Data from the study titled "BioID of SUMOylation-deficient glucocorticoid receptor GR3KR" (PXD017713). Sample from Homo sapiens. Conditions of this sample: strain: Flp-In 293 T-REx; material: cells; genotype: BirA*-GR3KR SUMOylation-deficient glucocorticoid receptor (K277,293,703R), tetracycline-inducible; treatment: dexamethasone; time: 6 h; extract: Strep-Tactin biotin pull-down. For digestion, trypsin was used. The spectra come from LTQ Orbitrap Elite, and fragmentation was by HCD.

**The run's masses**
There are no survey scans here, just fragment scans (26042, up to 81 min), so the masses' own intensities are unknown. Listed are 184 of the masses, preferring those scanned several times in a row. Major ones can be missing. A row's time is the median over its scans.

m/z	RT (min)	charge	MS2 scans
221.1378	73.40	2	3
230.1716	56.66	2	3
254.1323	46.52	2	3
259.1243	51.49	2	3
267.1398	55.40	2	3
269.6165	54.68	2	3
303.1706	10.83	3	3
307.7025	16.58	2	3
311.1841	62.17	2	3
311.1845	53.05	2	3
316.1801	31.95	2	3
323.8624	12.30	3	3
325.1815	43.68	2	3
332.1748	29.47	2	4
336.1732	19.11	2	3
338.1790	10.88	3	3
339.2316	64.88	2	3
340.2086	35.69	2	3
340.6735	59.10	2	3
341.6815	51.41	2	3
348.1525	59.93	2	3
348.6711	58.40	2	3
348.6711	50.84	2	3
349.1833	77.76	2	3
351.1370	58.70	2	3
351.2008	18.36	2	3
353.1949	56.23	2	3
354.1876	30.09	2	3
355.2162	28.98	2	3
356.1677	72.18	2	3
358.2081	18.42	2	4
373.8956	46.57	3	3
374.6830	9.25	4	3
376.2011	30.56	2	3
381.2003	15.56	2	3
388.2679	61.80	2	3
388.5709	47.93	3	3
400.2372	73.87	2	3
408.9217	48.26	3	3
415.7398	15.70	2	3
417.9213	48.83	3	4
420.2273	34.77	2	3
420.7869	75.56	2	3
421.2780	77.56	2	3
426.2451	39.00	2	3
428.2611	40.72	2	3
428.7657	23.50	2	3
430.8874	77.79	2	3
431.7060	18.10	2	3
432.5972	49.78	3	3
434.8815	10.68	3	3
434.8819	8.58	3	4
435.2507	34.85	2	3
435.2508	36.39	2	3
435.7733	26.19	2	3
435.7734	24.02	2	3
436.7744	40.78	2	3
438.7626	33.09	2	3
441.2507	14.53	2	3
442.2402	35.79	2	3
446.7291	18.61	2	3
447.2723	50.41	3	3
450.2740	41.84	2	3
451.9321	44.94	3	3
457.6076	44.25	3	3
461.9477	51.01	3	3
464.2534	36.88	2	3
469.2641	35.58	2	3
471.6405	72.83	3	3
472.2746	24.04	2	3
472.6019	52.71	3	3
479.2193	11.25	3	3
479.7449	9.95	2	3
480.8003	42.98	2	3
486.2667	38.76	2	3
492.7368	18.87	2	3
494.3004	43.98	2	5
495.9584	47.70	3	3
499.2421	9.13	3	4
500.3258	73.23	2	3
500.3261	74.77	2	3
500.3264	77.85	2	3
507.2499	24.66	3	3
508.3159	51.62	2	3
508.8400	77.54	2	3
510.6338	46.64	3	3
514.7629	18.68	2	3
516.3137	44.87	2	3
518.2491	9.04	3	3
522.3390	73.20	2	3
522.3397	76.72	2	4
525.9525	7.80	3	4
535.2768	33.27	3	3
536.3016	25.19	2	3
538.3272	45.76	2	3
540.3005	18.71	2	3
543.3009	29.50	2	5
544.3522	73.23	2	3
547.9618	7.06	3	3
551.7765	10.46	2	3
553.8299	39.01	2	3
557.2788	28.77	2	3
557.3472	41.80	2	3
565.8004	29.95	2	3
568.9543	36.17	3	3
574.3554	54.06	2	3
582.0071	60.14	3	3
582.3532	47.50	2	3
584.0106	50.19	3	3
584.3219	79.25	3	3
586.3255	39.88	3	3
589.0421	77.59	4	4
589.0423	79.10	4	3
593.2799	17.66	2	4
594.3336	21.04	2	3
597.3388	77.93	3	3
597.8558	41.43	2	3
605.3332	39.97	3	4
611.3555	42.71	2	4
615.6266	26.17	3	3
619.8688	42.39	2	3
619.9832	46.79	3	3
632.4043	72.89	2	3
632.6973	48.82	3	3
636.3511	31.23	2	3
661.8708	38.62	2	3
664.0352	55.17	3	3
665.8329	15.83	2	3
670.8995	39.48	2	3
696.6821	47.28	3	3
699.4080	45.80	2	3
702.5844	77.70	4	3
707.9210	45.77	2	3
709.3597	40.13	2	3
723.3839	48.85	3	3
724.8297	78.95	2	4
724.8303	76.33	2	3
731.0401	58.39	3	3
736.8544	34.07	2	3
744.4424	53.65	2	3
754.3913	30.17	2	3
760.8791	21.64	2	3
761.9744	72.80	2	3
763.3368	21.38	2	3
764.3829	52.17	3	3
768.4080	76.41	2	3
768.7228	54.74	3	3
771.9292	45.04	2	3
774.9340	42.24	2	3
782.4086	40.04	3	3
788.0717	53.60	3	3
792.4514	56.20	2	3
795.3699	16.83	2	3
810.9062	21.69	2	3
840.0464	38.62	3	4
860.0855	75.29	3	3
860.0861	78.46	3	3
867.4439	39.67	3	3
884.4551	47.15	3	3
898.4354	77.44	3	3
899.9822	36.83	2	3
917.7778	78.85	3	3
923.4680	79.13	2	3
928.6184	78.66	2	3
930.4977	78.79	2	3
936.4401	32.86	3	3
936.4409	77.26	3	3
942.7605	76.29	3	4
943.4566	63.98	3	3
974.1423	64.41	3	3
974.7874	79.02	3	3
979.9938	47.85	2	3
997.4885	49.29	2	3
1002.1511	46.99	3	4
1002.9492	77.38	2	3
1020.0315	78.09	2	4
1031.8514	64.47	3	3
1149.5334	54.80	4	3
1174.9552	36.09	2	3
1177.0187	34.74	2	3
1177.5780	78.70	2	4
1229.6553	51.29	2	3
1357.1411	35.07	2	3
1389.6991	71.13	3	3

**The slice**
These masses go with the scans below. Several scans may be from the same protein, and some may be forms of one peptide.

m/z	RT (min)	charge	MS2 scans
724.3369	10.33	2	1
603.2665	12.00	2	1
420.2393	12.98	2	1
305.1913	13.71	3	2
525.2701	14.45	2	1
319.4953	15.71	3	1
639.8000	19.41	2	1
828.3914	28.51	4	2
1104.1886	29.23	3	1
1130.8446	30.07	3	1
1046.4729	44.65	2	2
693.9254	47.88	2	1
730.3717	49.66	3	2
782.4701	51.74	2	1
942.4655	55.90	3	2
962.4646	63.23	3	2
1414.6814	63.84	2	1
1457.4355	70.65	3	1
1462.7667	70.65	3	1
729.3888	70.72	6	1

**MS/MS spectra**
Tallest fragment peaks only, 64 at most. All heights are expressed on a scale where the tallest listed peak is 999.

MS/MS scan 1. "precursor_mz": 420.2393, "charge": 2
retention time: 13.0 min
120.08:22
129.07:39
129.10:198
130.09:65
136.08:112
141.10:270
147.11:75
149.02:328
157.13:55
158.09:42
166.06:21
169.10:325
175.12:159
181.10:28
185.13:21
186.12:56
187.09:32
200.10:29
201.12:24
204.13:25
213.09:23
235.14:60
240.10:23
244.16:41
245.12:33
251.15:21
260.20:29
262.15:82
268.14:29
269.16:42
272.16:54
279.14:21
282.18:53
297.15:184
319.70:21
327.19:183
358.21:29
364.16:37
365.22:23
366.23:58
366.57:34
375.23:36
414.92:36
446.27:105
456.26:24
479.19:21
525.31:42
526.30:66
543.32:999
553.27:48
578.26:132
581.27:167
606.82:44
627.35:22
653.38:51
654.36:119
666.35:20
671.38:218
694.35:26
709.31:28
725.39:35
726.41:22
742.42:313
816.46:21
Peak identities: {"y1": 175.12, "y2": 262.15, "y3": 375.23, "y4": 446.27, "y5": 543.32, "y5(2+)": 272.16, "y6": 671.38, "y7": 742.42, "b2": 169.10, "b3": 297.15, "y1-NH3": 158.09, "y2-NH3": 245.12, "y3-NH3": 358.21, "y5-H2O": 525.31, "y5-NH3": 526.30, "y6-H2O": 653.38, "y6-NH3": 654.36, "y6-H2O(2+)": 327.19, "y7-NH3": 725.39, "b3-H2O": 279.14, "a2": 141.10, "a3": 269.16, "internal-AL-CO": 157.13, "internal-AL": 185.13, "internal-AQ": 200.10, "internal-LS": 201.12, "internal-PAL": 282.18}
Peptide: PAQPALSR
Match confidence: 0.99
Source protein: RNA cytidine acetyltransferase (NAT10, Q9H0A0)

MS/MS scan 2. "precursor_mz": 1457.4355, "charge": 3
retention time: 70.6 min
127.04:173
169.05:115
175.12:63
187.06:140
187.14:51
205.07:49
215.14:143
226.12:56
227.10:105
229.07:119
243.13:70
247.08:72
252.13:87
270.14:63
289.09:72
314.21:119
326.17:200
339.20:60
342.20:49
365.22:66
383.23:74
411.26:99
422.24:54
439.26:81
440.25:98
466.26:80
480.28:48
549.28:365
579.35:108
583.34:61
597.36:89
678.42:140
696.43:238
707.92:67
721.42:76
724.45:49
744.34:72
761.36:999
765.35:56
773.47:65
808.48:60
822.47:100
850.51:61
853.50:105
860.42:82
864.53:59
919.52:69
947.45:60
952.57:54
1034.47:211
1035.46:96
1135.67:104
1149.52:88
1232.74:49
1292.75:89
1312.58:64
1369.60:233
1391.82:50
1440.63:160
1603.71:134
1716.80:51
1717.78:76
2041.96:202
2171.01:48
Peak identities: {"y1": 175.12, "y4": 549.28, "y6": 761.36, "y7": 860.42, "y8": 947.45, "y10": 1149.52, "y11": 1312.58, "y12": 1369.60, "y13": 1440.63, "y14": 1603.71, "y15": 1716.80, "y18": 2041.96, "y19": 2171.01, "b2": 215.14, "b3": 314.21, "b4": 411.26, "b6": 583.34, "b7": 696.43, "b11": 1135.67, "b12": 1232.74, "y6-NH3": 744.34, "b7-H2O": 678.42, "a2": 187.14, "internal-PQ": 226.12, "internal-EP": 227.10, "internal-LE": 243.13, "internal-PAT-H2O": 252.13, "internal-PAT": 270.14, "internal-PEV": 326.17, "internal-LPQ": 339.20, "internal-LEV": 342.20, "internal-PATL": 383.23, "internal-VIEP": 439.26, "internal-TLPQ": 440.25, "internal-PATLP": 480.28}
Peptide: TIVPATLPQLTPTLVSLLEVIEPEVLYAGYDSSVPDSTWR
Match confidence: 0.99
Source protein: Glucocorticoid receptor (NR3C1, P04150)

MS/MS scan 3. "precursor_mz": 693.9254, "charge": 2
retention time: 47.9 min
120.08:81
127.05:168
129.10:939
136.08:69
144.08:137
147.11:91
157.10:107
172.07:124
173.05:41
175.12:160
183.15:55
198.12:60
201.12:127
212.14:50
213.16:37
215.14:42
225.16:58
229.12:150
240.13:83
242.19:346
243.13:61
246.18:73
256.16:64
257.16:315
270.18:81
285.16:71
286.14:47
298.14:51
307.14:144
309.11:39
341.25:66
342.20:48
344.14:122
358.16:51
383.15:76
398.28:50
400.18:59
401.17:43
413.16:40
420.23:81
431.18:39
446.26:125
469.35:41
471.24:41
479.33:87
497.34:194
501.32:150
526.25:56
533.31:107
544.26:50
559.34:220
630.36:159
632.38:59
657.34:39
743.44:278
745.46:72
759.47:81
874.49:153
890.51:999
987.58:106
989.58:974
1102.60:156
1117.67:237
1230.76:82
Peak identities: {"y1": 175.12, "y4": 501.32, "y5": 630.36, "y6": 743.44, "y7": 890.51, "y8": 989.58, "y9": 1117.67, "y9(2+)": 559.34, "y10": 1230.76, "b2": 157.10, "b3": 270.18, "b4": 398.28, "b5": 497.34, "b5-H2O": 479.33, "a2": 129.10, "a3": 242.19, "a5": 469.35, "internal-VL": 213.16, "internal-LE-CO": 215.14, "internal-LE": 243.13, "internal-VLK": 341.25, "immonium F": 120.08}
Peptide: GVLKVFLENVIR
Match confidence: 0.99
Source protein: Histone H4 (H4C1, P62805)

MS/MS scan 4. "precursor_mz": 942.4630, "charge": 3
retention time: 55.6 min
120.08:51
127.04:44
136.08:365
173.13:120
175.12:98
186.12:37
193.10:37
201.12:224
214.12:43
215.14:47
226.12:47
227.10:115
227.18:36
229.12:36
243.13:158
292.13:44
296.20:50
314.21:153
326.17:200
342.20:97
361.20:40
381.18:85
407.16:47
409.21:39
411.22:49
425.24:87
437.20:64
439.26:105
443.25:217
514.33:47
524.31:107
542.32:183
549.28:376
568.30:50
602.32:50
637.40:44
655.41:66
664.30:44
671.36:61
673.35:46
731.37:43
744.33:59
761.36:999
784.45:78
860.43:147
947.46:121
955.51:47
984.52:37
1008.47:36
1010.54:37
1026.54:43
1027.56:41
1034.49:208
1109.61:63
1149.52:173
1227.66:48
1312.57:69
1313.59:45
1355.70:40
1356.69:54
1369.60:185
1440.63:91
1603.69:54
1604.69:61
Against scan 2, this peptide measures about 1544.92 Da lighter. Shared peaks include that scan's y6, y7, y8, y10, y11, y12, y13 and y14.
Peak identities: {"y1": 175.12, "y2": 361.20, "y4": 549.28, "y5": 664.30, "y6": 761.36, "y6(2+)": 381.18, "y7": 860.43, "y8": 947.46, "y9": 1034.49, "y10": 1149.52, "y11": 1312.57, "y12": 1369.60, "y13": 1440.63, "y14": 1603.69, "b2": 201.12, "b3": 314.21, "b4": 443.25, "b5": 542.32, "b6": 655.41, "b7": 784.45, "b9": 1010.54, "b10": 1109.61, "y6-NH3": 744.33, "b3-H2O": 296.20, "b4-H2O": 425.24, "b5-H2O": 524.31, "b6-H2O": 637.40, "a2": 173.13, "a5": 514.33, "internal-LE-CO": 215.14, "internal-EP": 227.10, "internal-LL": 227.18, "internal-EV": 229.12, "internal-LE": 243.13, "internal-YAG": 292.13, "internal-PEV": 326.17, "internal-LEV": 342.20, "internal-AGYD": 407.16, "internal-VIEP": 439.26, "internal-PEVLY": 602.32, "internal-PEVLYA": 673.35, "immonium Y": 136.08, "y14 iso1": 1604.69}
Peptide: SLLEVIEPEVLYAGYDSSVPDSTWR
Match confidence: 0.99
Source protein: Glucocorticoid receptor (NR3C1, P04150)

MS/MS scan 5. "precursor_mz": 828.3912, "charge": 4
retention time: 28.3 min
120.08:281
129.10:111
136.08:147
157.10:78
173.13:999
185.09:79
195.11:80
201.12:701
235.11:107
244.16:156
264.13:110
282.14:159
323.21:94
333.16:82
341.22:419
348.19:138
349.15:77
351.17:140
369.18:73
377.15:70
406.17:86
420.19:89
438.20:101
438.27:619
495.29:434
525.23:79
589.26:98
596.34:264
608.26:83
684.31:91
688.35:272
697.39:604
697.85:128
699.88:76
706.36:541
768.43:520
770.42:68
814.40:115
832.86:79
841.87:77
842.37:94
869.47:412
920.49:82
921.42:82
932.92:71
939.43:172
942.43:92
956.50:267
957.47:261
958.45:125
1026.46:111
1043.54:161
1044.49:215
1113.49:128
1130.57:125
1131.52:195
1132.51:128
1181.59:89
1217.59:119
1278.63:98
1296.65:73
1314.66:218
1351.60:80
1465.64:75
Peak identities: {"y2": 244.16, "y3": 341.22, "y4": 438.27, "y5": 495.29, "y6": 596.34, "y7": 697.39, "y8": 768.43, "y9": 869.47, "y10": 956.50, "y11": 1043.54, "y12": 1130.57, "y13": 1217.59, "y14": 1314.66, "y15(2+)": 706.36, "y28(3+)": 921.42, "b2": 201.12, "b3": 348.19, "y1-H2O": 129.10, "y3-H2O": 323.21, "y14-H2O": 1296.65, "y15-NH3(2+)": 697.85, "b6-NH3": 589.26, "a2": 173.13, "internal-SP-CO": 157.10, "internal-SP": 185.09, "internal-PP": 195.11, "internal-FS": 235.11, "internal-SPP-H2O": 264.13, "internal-SPP": 282.14, "internal-FSN": 349.15, "internal-SSPP": 369.18, "internal-FSNG": 406.17, "internal-PSMRPD": 684.31, "immonium F": 120.08, "immonium Y": 136.08}
Peptide: TVFSNGYSSPSMRPDVSSPPSSSSTATTGPPPK
Match confidence: 0.99
Source protein: Glucocorticoid receptor (NR3C1, P04150)

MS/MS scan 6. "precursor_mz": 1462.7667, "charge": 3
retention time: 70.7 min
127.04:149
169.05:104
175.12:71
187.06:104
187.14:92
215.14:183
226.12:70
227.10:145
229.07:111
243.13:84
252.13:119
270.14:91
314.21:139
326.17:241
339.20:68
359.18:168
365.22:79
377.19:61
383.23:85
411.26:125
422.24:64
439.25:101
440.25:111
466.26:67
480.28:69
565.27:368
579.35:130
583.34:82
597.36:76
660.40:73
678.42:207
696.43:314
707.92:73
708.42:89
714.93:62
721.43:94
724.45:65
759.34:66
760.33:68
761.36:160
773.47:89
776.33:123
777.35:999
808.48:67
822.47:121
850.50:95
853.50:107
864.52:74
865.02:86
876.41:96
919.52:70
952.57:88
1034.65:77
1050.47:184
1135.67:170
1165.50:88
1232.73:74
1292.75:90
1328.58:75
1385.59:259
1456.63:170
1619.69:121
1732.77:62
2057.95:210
Against scan 2, the neutral mass is about 15.99 Da heavier. Recurring here: scan 2's b2, b3, b4, b6, b7, b11, b12 and y1. Shifted by that mass: that scan's y4 to 565.27, y6 to 777.35, y7 to 876.41, y10 to 1165.50, y11 to 1328.58.
Peak identities: {"y1": 175.12, "y2": 377.19, "y4": 565.27, "y6": 777.35, "y7": 876.41, "y9": 1050.47, "y10": 1165.50, "y11": 1328.58, "y12": 1385.59, "y13": 1456.63, "y14": 1619.69, "y15": 1732.77, "y18": 2057.95, "b2": 215.14, "b3": 314.21, "b4": 411.26, "b6": 583.34, "b7": 696.43, "b11": 1135.67, "b12": 1232.73, "y2-H2O": 359.18, "y6-H2O": 759.34, "y6-NH3": 760.33, "b7-H2O": 678.42, "a2": 187.14, "internal-PQ": 226.12, "internal-EP": 227.10, "internal-LE": 243.13, "internal-PAT-H2O": 252.13, "internal-PAT": 270.14, "internal-PEV": 326.17, "internal-LPQ": 339.20, "internal-PATL": 383.23, "internal-VIEP": 439.25, "internal-TLPQ": 440.25, "internal-PATLP": 480.28}
Peptide: TIVPATLPQLTPTLVSLLEVIEPEVLYAGYDSSVPDSTW[Oxidation]R
Match confidence: 0.90
Source protein: Glucocorticoid receptor (NR3C1, P04150)

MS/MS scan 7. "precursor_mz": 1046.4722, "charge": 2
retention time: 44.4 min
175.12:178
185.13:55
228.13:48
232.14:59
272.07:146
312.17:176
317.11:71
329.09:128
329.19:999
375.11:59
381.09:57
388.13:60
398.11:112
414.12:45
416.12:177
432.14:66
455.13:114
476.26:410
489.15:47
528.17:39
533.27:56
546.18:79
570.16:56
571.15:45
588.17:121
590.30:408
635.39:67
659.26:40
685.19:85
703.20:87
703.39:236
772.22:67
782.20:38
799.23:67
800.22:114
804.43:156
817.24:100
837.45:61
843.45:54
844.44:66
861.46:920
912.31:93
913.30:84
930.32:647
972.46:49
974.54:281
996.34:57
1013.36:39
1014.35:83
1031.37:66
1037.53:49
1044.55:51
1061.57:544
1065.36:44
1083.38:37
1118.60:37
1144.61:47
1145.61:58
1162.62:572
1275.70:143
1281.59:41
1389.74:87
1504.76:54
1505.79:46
Peak identities: {"y1": 175.12, "y2": 232.14, "y3": 329.19, "y4": 476.26, "y5": 590.30, "y6": 703.39, "y7": 804.43, "y8": 861.46, "y9": 974.54, "y10": 1061.57, "y11": 1162.62, "y12": 1275.70, "y13": 1389.74, "y14": 1504.76, "b2": 272.07, "b3": 329.09, "b4": 416.12, "b6": 588.17, "b7": 703.20, "b8": 817.24, "b9": 930.32, "b10": 1031.37, "y3-NH3": 312.17, "y8-H2O": 843.45, "y8-NH3": 844.44, "y10-NH3": 1044.55, "y11-H2O": 1144.61, "b4-H2O": 398.11, "b5-H2O": 455.13, "b6-H2O": 570.16, "b6-NH3": 571.15, "b7-H2O": 685.19, "b8-H2O": 799.23, "b8-NH3": 800.22, "b9-H2O": 912.31, "b9-NH3": 913.30, "b10-H2O": 1013.36, "b10-NH3": 1014.35, "a4": 388.13, "internal-NL": 228.13, "internal-GSGD": 317.11, "internal-SGDD": 375.11, "y11-H2O iso1": 1145.61}
Peptide: C[Carbamidomethyl]Q[Ammonia-loss]GSGDDNLTSLGTLNFPGR
Match confidence: 0.75
Source protein: Glucocorticoid receptor (NR3C1, P04150), if the peptide is right

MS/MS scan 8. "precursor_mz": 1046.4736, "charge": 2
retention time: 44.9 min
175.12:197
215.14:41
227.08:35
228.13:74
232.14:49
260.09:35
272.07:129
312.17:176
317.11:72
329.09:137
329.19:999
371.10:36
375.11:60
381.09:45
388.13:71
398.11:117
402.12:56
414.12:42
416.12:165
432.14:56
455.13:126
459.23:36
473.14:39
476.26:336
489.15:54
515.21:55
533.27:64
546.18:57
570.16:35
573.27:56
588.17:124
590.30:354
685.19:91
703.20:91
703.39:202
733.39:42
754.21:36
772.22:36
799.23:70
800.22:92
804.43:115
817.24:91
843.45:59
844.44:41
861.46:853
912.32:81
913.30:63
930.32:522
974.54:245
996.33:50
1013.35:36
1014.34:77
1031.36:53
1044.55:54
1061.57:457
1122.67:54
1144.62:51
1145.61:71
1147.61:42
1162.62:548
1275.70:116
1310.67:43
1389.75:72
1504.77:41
Peak identities: {"y1": 175.12, "y2": 232.14, "y3": 329.19, "y4": 476.26, "y5": 590.30, "y6": 703.39, "y7": 804.43, "y8": 861.46, "y9": 974.54, "y10": 1061.57, "y11": 1162.62, "y12": 1275.70, "y13": 1389.75, "y14": 1504.77, "b2": 272.07, "b3": 329.09, "b4": 416.12, "b5": 473.14, "b6": 588.17, "b7": 703.20, "b8": 817.24, "b9": 930.32, "y3-NH3": 312.17, "y4-NH3": 459.23, "y5-NH3": 573.27, "y8-H2O": 843.45, "y10-NH3": 1044.55, "b4-H2O": 398.11, "b5-H2O": 455.13, "b6-H2O": 570.16, "b7-H2O": 685.19, "b8-H2O": 799.23, "b8-NH3": 800.22, "b9-H2O": 912.32, "b9-NH3": 913.30, "b10-H2O": 1013.35, "b10-NH3": 1014.34, "a4": 388.13, "internal-LT": 215.14, "internal-NL": 228.13, "internal-SGD": 260.09, "internal-GSGD": 317.11, "internal-SGDD": 375.11, "internal-GDDN": 402.12}
Peptide: C[Carbamidomethyl]Q[Ammonia-loss]GSGDDNLTSLGTLNFPGR
Match confidence: 0.75
Source protein: Glucocorticoid receptor (NR3C1, P04150), if the peptide is right

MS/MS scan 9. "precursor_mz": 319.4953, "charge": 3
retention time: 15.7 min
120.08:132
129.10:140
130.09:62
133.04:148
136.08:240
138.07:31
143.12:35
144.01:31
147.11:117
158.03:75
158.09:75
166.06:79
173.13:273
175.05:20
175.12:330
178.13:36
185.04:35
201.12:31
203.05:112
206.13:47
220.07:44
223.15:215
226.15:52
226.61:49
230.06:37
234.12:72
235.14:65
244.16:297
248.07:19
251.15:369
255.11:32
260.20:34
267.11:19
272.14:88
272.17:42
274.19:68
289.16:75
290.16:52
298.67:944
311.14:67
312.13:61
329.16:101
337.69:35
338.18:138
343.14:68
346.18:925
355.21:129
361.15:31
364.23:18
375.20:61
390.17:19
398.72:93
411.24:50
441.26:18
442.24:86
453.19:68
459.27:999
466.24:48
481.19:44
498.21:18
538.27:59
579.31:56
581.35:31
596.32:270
Peak identities: {"y1": 175.12, "y2": 274.19, "y4": 459.27, "b3": 312.13, "b4": 498.21, "y1-NH3": 158.09, "y4-H2O": 441.26, "y4-NH3": 442.24}
Peptide: HSSWGQVR
Match confidence: 0.85
Source protein: Isoform 5 of Epithelial sodium channel subunit alpha (SCNN1A, P37088-5)

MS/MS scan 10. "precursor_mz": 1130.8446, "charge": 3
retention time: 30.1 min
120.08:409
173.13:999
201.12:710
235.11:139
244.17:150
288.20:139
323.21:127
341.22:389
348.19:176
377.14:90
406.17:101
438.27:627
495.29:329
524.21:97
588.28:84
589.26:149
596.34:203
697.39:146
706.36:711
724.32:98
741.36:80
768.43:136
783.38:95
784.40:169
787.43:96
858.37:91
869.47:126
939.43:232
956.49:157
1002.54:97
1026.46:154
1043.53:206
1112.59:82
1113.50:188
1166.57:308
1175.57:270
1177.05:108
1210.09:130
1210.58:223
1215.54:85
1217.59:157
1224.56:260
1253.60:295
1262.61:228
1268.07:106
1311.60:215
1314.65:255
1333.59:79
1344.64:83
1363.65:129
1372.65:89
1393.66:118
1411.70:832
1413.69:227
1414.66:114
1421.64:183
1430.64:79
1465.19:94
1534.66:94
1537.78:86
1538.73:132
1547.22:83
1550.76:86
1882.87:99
Compared with scan 5, the neutral mass is about 79.98 Da heavier. The peaks in common include that scan's y7, y8, y9, y10, y11, y13, y14 and y15(2+).
Peak identities: {"y2": 244.17, "y3": 341.22, "y4": 438.27, "y5": 495.29, "y6": 596.34, "y7": 697.39, "y8": 768.43, "y9": 869.47, "y10": 956.49, "y11": 1043.53, "y13": 1217.59, "y14": 1314.65, "y15": 1411.70, "y15(2+)": 706.36, "y24(2+)": 1224.56, "y25(2+)": 1268.07, "y26(2+)": 1311.60, "y28(2+)": 1421.64, "b2": 201.12, "b3": 348.19, "y3-H2O": 323.21, "y24-H3PO4(2+)": 1175.57, "y24-H2O(2+)": 1215.54, "y28-H3PO4(2+)": 1372.65, "b6-H2O": 588.28, "b6-NH3": 589.26, "a2": 173.13, "internal-FS": 235.11, "internal-FSNG": 406.17, "immonium F": 120.08}
Peptide: TVFSNGYSSPSMRPDVSS[Phospho]PPSSSSTATTGPPPK
Match confidence: 0.50
Lower-ranked matches: TVFSNGYSSPSMRPDVS[Phospho]SPPSSSSTATTGPPPK [0.20]; TVFSNGYSSPS[Phospho]MRPDVSSPPSSSSTATTGPPPK [0.20]
Source protein: Glucocorticoid receptor (NR3C1, P04150)

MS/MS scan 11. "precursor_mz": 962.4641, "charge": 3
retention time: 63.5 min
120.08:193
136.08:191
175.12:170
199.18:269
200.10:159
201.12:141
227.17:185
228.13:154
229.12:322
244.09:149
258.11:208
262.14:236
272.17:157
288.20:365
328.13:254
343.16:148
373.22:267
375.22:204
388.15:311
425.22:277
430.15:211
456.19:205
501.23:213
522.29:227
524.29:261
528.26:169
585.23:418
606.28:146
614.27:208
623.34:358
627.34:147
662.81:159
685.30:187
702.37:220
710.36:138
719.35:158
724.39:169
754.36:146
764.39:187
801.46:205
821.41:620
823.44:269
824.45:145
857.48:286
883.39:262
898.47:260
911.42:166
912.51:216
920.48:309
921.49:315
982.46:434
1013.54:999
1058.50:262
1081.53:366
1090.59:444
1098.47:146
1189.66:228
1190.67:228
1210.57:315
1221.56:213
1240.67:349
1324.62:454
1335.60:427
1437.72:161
Peak identities: {"y2": 262.14, "y3": 375.22, "y4": 522.29, "y5": 623.34, "y7": 898.47, "y8": 1058.50, "y9": 1221.56, "y10": 1335.60, "b2": 227.17, "b6": 754.36, "b7": 883.39, "b8": 982.46, "b9": 1081.53, "b10": 1210.57, "b11": 1324.62, "b11(2+)": 662.81, "b12(2+)": 719.35, "a2": 199.18, "internal-VEN": 343.16, "immonium F": 120.08, "immonium Y": 136.08}
Peptide: LLDSMH[Carbamidomethyl]EVVENLLNYC[Carbamidomethyl]FQTFLDK
Match confidence: 0.60
Lower-ranked matches: LLDSM[Carbamidomethyl]HEVVENLLNYC[Carbamidomethyl]FQTFLDK [0.10]; LLD[Carbamidomethyl]SMHEVVENLLNYC[Carbamidomethyl]FQTFLDK [0.05]
Source protein: Glucocorticoid receptor (NR3C1, P04150), if the peptide is right

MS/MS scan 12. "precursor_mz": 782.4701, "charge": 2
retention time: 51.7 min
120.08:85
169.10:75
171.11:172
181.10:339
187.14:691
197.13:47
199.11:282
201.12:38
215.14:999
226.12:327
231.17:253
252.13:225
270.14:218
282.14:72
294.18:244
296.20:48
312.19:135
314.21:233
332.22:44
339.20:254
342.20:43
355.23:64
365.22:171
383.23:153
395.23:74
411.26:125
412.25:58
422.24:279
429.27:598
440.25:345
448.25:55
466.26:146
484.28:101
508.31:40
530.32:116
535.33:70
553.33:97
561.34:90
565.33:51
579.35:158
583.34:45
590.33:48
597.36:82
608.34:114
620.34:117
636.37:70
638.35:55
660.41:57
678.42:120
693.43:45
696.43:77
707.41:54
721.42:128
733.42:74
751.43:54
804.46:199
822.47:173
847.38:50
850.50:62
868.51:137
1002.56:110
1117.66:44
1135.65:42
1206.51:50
Against scan 2, this peptide measures about 2806.36 Da lighter. Recurring here: scan 2's b2, b3, b4, b6 and b7.
Peak identities: {"y2": 231.17, "y3": 332.22, "y4": 429.27, "y5": 530.32, "y8": 868.51, "b2": 215.14, "b3": 314.21, "b4": 411.26, "b6": 583.34, "b7": 696.43, "y8-H2O": 850.50, "b2-H2O": 197.13, "b3-H2O": 296.20, "b6-H2O": 565.33, "b7-H2O": 678.42, "b11-H2O": 1117.66, "a2": 187.14, "internal-PAT-H2O": 252.13, "internal-PAT": 270.14, "internal-TLP-H2O": 294.18, "internal-TLP": 312.19, "internal-LPQ": 339.20, "internal-PATL": 383.23, "internal-TLPQ": 440.25, "internal-PATLPQ": 608.34, "internal-PQLTPT": 638.35}
Peptide: TIVPATLPQLTPTLV
Match confidence: 0.99
Source protein: Glucocorticoid receptor (NR3C1, P04150)

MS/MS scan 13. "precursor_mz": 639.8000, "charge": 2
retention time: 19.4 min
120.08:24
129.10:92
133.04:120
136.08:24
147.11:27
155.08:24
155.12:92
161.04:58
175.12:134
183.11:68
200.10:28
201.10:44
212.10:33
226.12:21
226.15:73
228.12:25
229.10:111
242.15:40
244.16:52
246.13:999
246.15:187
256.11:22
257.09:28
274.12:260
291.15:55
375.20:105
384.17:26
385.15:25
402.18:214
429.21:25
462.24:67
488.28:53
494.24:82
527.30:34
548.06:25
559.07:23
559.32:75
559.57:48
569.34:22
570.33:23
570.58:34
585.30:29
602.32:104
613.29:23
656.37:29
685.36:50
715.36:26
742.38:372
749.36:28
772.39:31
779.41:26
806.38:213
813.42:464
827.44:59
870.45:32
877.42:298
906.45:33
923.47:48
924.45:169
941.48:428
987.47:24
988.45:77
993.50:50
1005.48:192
Peak identities: {"y1": 175.12, "y2": 246.15, "y3": 375.20, "y4": 488.28, "y5": 602.32, "y6": 749.36, "y7": 806.38, "y8": 877.42, "y9": 1005.48, "b2": 274.12, "b3": 402.18, "y5-NH3": 585.30, "y6-CH4SO": 685.36, "y7-CH4SO": 742.38, "y8-CH4SO": 813.42, "y9-CH4SO": 941.48, "y9-H2O": 987.47, "y9-NH3": 988.45, "y9-H2O(2+)": 494.24, "b2-H2O": 256.11, "b3-H2O": 384.17, "b3-NH3": 385.15, "a1": 133.04, "a2": 246.13, "internal-QA": 200.10, "internal-LQ": 242.15}
Peptide: C[Carbamidomethyl]LQAGM[Oxidation]NLEAR
Match confidence: 0.99
Source protein: Glucocorticoid receptor (NR3C1, P04150)

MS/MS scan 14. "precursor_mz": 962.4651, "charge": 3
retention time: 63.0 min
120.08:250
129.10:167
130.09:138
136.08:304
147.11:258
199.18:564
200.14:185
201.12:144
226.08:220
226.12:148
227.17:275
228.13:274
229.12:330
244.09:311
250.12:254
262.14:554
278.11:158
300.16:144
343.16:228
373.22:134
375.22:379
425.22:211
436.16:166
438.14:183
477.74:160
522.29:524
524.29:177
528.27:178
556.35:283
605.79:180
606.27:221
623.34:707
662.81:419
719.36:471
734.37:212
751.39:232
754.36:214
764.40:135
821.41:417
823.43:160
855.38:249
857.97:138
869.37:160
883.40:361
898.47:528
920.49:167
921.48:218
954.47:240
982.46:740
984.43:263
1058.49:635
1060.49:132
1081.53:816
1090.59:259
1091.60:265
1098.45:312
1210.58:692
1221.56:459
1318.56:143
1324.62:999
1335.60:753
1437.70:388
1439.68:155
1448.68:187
Peak identities: {"y1": 147.11, "y2": 262.14, "y3": 375.22, "y4": 522.29, "y5": 623.34, "y6": 751.39, "y7": 898.47, "y8": 1058.49, "y9": 1221.56, "y10": 1335.60, "y11": 1448.68, "b2": 227.17, "b6": 754.36, "b7": 883.40, "b8": 982.46, "b9": 1081.53, "b10": 1210.58, "b10(2+)": 605.79, "b11": 1324.62, "b11(2+)": 662.81, "b12": 1437.70, "b12(2+)": 719.36, "y1-H2O": 129.10, "y1-NH3": 130.09, "y6-NH3": 734.37, "a2": 199.18, "a8": 954.47, "internal-NL-CO": 200.14, "internal-LD-CO": 201.12, "internal-EN-H2O": 226.08, "internal-NL": 228.13, "internal-LD": 229.12, "internal-EN": 244.09, "internal-NY-CO": 250.12, "internal-NY": 278.11, "internal-VEN": 343.16, "internal-C[Carbamidomethyl]FQ": 436.16, "internal-NYC[Carbamidomethyl]": 438.14, "immonium F": 120.08, "immonium Y": 136.08}
Peptide: LLDSMH[Carbamidomethyl]EVVENLLNYC[Carbamidomethyl]FQTFLDK
Match confidence: 0.60
Lower-ranked matches: LLDSM[Carbamidomethyl]HEVVENLLNYC[Carbamidomethyl]FQTFLDK [0.10]; LLD[Carbamidomethyl]SMHEVVENLLNYC[Carbamidomethyl]FQTFLDK [0.05]
Source protein: Glucocorticoid receptor (NR3C1, P04150), if the peptide is right

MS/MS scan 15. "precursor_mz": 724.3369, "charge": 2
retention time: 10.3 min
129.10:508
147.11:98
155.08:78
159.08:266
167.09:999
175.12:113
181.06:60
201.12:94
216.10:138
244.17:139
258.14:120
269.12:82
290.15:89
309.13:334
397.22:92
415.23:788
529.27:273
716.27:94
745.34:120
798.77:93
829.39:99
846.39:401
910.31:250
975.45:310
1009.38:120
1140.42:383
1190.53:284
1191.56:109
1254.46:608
Peak identities: {"y1": 147.11, "y4": 415.23, "y5": 529.27, "y8": 846.39, "y9": 975.45, "y11": 1190.53, "b2": 159.08, "b3": 258.14, "y1-H2O": 129.10, "y4-H2O": 397.22, "internal-NPG": 269.12}
Peptide: TGVSQETSENPGNK
Match confidence: 0.99
Source protein: Glucocorticoid receptor (NR3C1, P04150)

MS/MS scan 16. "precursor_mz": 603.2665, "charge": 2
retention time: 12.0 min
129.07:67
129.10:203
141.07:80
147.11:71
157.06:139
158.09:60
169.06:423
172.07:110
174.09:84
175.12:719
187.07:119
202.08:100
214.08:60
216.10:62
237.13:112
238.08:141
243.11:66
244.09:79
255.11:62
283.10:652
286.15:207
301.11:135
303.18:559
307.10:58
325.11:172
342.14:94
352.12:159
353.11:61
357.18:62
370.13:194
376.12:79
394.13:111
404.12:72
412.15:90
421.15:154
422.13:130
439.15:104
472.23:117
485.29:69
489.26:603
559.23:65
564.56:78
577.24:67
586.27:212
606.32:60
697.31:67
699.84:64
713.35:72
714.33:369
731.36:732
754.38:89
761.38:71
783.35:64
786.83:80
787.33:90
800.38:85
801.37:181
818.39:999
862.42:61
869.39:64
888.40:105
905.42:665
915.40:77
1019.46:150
Peak identities: {"y1": 175.12, "y2": 303.18, "y3": 489.26, "y5": 731.36, "y6": 818.39, "y7": 905.42, "y8": 1019.46, "b2": 187.07, "b3": 301.11, "y1-NH3": 158.09, "y2-NH3": 286.15, "y3-NH3": 472.23, "y4-NH3": 586.27, "y5-NH3": 714.33, "y6-H2O": 800.38, "y6-NH3": 801.37, "b2-H2O": 169.06, "b3-H2O": 283.10, "b4-H2O": 370.13, "internal-GN": 172.07, "internal-NS-CO": 174.09, "internal-NS": 202.08, "internal-SQ": 216.10, "internal-QN": 243.11}
Peptide: EGNSSQNWQR
Match confidence: 0.99
Source protein: Glucocorticoid receptor (NR3C1, P04150)

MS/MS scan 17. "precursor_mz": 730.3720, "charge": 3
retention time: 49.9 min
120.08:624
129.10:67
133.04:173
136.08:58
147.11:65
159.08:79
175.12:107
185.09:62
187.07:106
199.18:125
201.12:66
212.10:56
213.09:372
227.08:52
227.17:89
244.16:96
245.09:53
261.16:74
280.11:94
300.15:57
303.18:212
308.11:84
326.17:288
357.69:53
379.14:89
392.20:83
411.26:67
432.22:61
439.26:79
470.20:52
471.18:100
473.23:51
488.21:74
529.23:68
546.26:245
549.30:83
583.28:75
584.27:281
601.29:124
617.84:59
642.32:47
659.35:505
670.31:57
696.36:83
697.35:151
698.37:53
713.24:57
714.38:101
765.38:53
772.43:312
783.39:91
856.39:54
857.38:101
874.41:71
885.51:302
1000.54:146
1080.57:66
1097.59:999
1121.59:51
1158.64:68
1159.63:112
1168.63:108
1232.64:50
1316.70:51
Peak identities: {"y1": 175.12, "y2": 303.18, "y3": 432.22, "y4": 546.26, "y5": 659.35, "y6": 772.43, "y7": 885.51, "y8": 1000.54, "y9": 1097.59, "y9(2+)": 549.30, "y10": 1168.63, "b5": 488.21, "b6": 601.29, "b7": 714.38, "b8": 874.41, "y4-NH3": 529.23, "y5-NH3": 642.32, "y9-NH3": 1080.57, "b5-H2O": 470.20, "b5-NH3": 471.18, "b6-H2O": 583.28, "b6-NH3": 584.27, "b7-H2O": 696.36, "b7-NH3": 697.35, "b8-H2O": 856.39, "b8-NH3": 857.38, "internal-SA": 159.08, "internal-PD-CO": 185.09, "internal-LL-CO": 199.18, "internal-PD": 213.09, "internal-LL": 227.17, "internal-C[Carbamidomethyl]F-CO": 280.11, "internal-C[Carbamidomethyl]F": 308.11, "internal-PDL": 326.17, "internal-C[Carbamidomethyl]FA": 379.14, "internal-PDLI": 439.26, "immonium F": 120.08, "immonium C(cam)": 133.04}
Peptide: QSSANLLC[Carbamidomethyl]FAPDLIINEQR
Match confidence: 0.99
Source protein: Glucocorticoid receptor (NR3C1, P04150)

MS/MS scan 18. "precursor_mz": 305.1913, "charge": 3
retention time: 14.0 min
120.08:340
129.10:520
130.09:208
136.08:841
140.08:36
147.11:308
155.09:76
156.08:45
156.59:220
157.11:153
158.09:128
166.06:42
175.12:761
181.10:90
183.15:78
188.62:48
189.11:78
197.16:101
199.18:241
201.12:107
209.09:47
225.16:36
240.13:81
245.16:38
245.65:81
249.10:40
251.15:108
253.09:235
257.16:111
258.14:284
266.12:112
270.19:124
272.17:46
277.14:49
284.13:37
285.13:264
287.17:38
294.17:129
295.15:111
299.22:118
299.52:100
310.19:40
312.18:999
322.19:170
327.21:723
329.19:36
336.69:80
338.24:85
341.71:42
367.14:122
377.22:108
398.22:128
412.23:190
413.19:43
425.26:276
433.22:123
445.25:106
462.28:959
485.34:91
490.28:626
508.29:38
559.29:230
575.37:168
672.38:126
Peak identities: {"y1": 147.11, "y3": 412.23, "y4": 559.29, "y5": 672.38, "y5(2+)": 336.69, "y1-H2O": 129.10, "y1-NH3": 130.09, "y2-H2O": 257.16, "y2-NH3": 258.14, "b2-NH3": 225.16, "b3-NH3": 338.24, "precursor-NH3(3+)": 299.52, "immonium F": 120.08}
Peptide: KLLFHQK
Match confidence: 0.98
Source protein: Glucocorticoid receptor (NR3C1, P04150)

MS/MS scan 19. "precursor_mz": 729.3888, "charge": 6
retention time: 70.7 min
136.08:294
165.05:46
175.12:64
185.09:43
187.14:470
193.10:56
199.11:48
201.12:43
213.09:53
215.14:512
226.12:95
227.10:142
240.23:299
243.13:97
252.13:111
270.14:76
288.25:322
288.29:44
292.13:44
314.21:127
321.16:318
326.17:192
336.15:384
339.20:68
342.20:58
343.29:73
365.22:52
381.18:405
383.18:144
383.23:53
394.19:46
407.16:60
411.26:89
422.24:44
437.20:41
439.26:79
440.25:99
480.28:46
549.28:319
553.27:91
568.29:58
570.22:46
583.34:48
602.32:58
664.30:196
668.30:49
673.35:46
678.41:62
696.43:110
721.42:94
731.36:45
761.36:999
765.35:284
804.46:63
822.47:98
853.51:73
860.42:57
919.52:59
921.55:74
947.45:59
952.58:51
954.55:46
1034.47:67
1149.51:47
Peak identities: {"y1": 175.12, "y4": 549.28, "y5": 664.30, "y6": 761.36, "y6(2+)": 381.18, "y7": 860.42, "y8": 947.45, "y10": 1149.51, "b2": 215.14, "b3": 314.21, "b4": 411.26, "b6": 583.34, "b7": 696.43, "b9": 921.55, "b7-H2O": 678.41, "a2": 187.14, "internal-PD-CO": 185.09, "internal-TP": 199.11, "internal-SL": 201.12, "internal-PD": 213.09, "internal-PQ": 226.12, "internal-EP": 227.10, "internal-LE": 243.13, "internal-PAT-H2O": 252.13, "internal-PAT": 270.14, "internal-YAG": 292.13, "internal-PEV": 326.17, "internal-LPQ": 339.20, "internal-LEV": 342.20, "internal-PATL": 383.23, "internal-AGYD": 407.16, "internal-VIEP": 439.26, "internal-TLPQ": 440.25, "internal-PATLP": 480.28, "internal-PEVLY": 602.32, "internal-PEVLYA": 673.35, "immonium Y": 136.08}
Peptide: TIVPATLPQLTPTLVSLLEVIEPEVLYAGYDSSVPDSTWR as its M+1 isotope
Match confidence: 0.90
Source protein: Glucocorticoid receptor (NR3C1, P04150)

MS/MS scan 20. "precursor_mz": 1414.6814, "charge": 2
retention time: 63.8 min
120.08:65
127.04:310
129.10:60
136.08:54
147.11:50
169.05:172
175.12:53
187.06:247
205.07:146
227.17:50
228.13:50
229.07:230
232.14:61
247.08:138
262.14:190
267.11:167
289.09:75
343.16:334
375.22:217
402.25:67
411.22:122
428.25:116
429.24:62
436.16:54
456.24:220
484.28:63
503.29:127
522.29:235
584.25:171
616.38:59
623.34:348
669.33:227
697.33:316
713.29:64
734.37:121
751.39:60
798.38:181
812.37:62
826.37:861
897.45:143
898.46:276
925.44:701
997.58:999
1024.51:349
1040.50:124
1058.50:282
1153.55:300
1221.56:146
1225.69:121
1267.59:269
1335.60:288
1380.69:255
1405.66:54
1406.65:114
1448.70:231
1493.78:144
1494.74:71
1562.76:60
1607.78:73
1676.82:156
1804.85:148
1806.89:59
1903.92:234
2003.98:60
Peak identities: {"y1": 147.11, "y2": 262.14, "y3": 375.22, "y4": 522.29, "y5": 623.34, "y6": 751.39, "y7": 898.46, "y8": 1058.50, "y9": 1221.56, "y10": 1335.60, "y11": 1448.70, "y14": 1804.85, "y15": 1903.92, "b2": 227.17, "b4": 429.24, "b6": 697.33, "b7": 826.37, "b8": 925.44, "b9": 1024.51, "b10": 1153.55, "b11": 1267.59, "b12": 1380.69, "b13": 1493.78, "y1-H2O": 129.10, "y6-NH3": 734.37, "y8-H2O": 1040.50, "b4-H2O": 411.22, "a6": 669.33, "a7": 798.38, "a8": 897.45, "precursor-H2O(2+)": 1405.66, "internal-NL": 228.13, "internal-HE": 267.11, "internal-VEN": 343.16, "internal-C[Carbamidomethyl]FQ": 436.16, "internal-VENL": 456.24, "immonium F": 120.08, "immonium Y": 136.08}
Peptide: LLDSMHEVVENLLNYC[Carbamidomethyl]FQTFLDK
Match confidence: 0.99
Source protein: Glucocorticoid receptor (NR3C1, P04150)

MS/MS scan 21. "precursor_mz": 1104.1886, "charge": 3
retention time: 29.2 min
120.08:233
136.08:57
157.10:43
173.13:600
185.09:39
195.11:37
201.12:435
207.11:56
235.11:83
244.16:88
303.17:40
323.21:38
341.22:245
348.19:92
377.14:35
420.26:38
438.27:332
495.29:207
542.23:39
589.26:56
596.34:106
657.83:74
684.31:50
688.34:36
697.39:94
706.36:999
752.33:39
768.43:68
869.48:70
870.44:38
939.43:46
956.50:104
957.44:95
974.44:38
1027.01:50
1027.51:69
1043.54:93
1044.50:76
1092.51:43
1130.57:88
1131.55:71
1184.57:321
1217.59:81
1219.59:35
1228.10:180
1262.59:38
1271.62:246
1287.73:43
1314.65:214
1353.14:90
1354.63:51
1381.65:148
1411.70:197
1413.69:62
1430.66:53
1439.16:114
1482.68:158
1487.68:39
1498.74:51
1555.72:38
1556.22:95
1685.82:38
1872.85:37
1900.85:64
The same neutral mass as scan 5, in a different charge state. Shared peaks include that scan's y8, y9, y10, y11, y12, y13, y14 and y15(2+).
Peak identities: {"y2": 244.16, "y3": 341.22, "y4": 438.27, "y5": 495.29, "y6": 596.34, "y7": 697.39, "y8": 768.43, "y9": 869.48, "y10": 956.50, "y11": 1043.54, "y12": 1130.57, "y13": 1217.59, "y14": 1314.65, "y14(2+)": 657.83, "y15": 1411.70, "y15(2+)": 706.36, "y16": 1498.74, "y21(2+)": 1027.01, "y22(2+)": 1092.51, "y24(2+)": 1184.57, "y25(2+)": 1228.10, "y26(2+)": 1271.62, "y27(2+)": 1353.14, "y28(2+)": 1381.65, "y31(2+)": 1555.72, "b2": 201.12, "b3": 348.19, "y3-H2O": 323.21, "y4-H2O": 420.26, "y25-NH3(2+)": 1219.59, "y26-H2O(2+)": 1262.59, "b6-NH3": 589.26, "b7-NH3": 752.33, "a2": 173.13, "internal-SP-CO": 157.10, "internal-SP": 185.09, "internal-PP": 195.11, "internal-FS-CO": 207.11, "internal-FS": 235.11, "internal-PSMRPD": 684.31, "immonium F": 120.08, "immonium Y": 136.08, "y21(2+) iso1": 1027.51, "y31(2+) iso1": 1556.22}
Peptide: TVFSNGYSSPSMRPDVSSPPSSSSTATTGPPPK
Match confidence: 0.99
Source protein: Glucocorticoid receptor (NR3C1, P04150)

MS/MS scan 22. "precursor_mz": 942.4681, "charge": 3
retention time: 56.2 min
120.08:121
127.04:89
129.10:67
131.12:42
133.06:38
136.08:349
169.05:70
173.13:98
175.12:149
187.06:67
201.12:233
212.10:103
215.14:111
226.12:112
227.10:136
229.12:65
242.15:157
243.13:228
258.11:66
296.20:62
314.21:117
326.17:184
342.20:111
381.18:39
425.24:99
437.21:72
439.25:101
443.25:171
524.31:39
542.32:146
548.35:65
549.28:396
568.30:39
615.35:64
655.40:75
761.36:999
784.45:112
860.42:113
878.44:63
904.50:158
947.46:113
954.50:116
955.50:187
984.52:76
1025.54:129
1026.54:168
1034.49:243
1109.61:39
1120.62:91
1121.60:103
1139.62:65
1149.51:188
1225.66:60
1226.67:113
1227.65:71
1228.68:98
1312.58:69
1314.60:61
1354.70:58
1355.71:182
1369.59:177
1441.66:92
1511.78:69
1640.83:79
Same precursor as scan 4. The peaks in common include scan 4's y6, y6(2+), y7, y8, y9, y10, y11 and y12.
Peak identities: {"y1": 175.12, "y4": 549.28, "y6": 761.36, "y6(2+)": 381.18, "y7": 860.42, "y8": 947.46, "y9": 1034.49, "y10": 1149.51, "y11": 1312.58, "y12": 1369.59, "b2": 201.12, "b3": 314.21, "b4": 443.25, "b5": 542.32, "b6": 655.40, "b7": 784.45, "b10": 1109.61, "b3-H2O": 296.20, "b4-H2O": 425.24, "b5-H2O": 524.31, "a2": 173.13, "internal-LE-CO": 215.14, "internal-EP": 227.10, "internal-EV": 229.12, "internal-LE": 243.13, "internal-PEV": 326.17, "internal-LEV": 342.20, "internal-VIEP": 439.25, "immonium Y": 136.08}
Peptide: SLLEVIEPEVLYAGYDSSVPDSTWR
Match confidence: 0.99
Source protein: Glucocorticoid receptor (NR3C1, P04150)

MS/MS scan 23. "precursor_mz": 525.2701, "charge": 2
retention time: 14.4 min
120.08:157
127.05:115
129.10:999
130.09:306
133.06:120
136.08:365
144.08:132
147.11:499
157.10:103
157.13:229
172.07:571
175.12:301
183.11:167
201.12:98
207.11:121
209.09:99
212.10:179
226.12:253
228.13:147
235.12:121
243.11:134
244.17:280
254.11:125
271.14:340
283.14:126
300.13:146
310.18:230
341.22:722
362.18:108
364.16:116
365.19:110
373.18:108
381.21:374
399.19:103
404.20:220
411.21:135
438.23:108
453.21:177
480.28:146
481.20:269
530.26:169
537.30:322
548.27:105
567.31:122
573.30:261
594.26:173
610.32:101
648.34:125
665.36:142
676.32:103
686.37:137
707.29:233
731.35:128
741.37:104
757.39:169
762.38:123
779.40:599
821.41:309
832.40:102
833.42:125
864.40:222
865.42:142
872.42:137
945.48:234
Peak identities: {"y1": 147.11, "y2": 310.18, "y3": 381.21, "y4": 480.28, "y5": 537.30, "y6": 665.36, "y7": 779.40, "b2": 172.07, "b3": 271.14, "y1-H2O": 129.10, "y1-NH3": 130.09, "y6-NH3": 648.34, "y7-NH3": 762.38, "b3-NH3": 254.11, "a2": 144.08, "internal-GVA": 228.13, "internal-NQG": 300.13, "immonium Y": 136.08}
Peptide: NGVNQGVAYK
Match confidence: 0.99
Source protein: Set1/Ash2 histone methyltransferase complex subunit ASH2 (ASH2L, Q9UBL3)

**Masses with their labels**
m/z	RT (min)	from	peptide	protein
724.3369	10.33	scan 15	TGVSQETSENPGNK	NR3C1
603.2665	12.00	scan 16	EGNSSQNWQR	NR3C1
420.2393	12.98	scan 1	PAQPALSR	NAT10
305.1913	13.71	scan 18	KLLFHQK	NR3C1
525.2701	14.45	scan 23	NGVNQGVAYK	ASH2L
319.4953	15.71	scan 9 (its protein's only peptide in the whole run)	HSSWGQVR	SCNN1A (rests on one peptide)
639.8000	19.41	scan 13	C[Carbamidomethyl]LQAGM[Oxidation]NLEAR	NR3C1
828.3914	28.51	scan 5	TVFSNGYSSPSMRPDVSSPPSSSSTATTGPPPK	NR3C1
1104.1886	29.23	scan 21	TVFSNGYSSPSMRPDVSSPPSSSSTATTGPPPK	NR3C1
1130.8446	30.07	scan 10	TVFSNGYSSPSMRPDVSS[Phospho]PPSSSSTATTGPPPK (site uncertain)	NR3C1
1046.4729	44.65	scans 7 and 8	C[Carbamidomethyl]Q[Ammonia-loss]GSGDDNLTSLGTLNFPGR (uncertain)	NR3C1, if the peptide is right
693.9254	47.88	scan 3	GVLKVFLENVIR	H4C1
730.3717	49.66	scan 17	QSSANLLC[Carbamidomethyl]FAPDLIINEQR	NR3C1
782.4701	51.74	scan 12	TIVPATLPQLTPTLV	NR3C1
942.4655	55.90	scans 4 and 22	SLLEVIEPEVLYAGYDSSVPDSTWR	NR3C1
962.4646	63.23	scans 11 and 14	LLDSMH[Carbamidomethyl]EVVENLLNYC[Carbamidomethyl]FQTFLDK (uncertain)	NR3C1, if the peptide is right
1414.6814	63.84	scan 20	LLDSMHEVVENLLNYC[Carbamidomethyl]FQTFLDK	NR3C1
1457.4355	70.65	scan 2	TIVPATLPQLTPTLVSLLEVIEPEVLYAGYDSSVPDSTWR	NR3C1
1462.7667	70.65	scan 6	TIVPATLPQLTPTLVSLLEVIEPEVLYAGYDSSVPDSTW[Oxidation]R	NR3C1
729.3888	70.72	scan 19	TIVPATLPQLTPTLVSLLEVIEPEVLYAGYDSSVPDSTWR as its M+1 isotope	NR3C1

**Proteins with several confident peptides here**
- Scans 2, 4, 5, 6, 10, 12, 13, 15, 16, 17, 18, 19, 20, 21 and 22: 10 peptides of Glucocorticoid receptor (NR3C1, P04150). These scans cover residues 387-419, 481-491, 505-558, 615-633, 705-714, 721-743 and 771-777 of its 777 residues. Scans 7, 8, 11 and 14 may belong here too.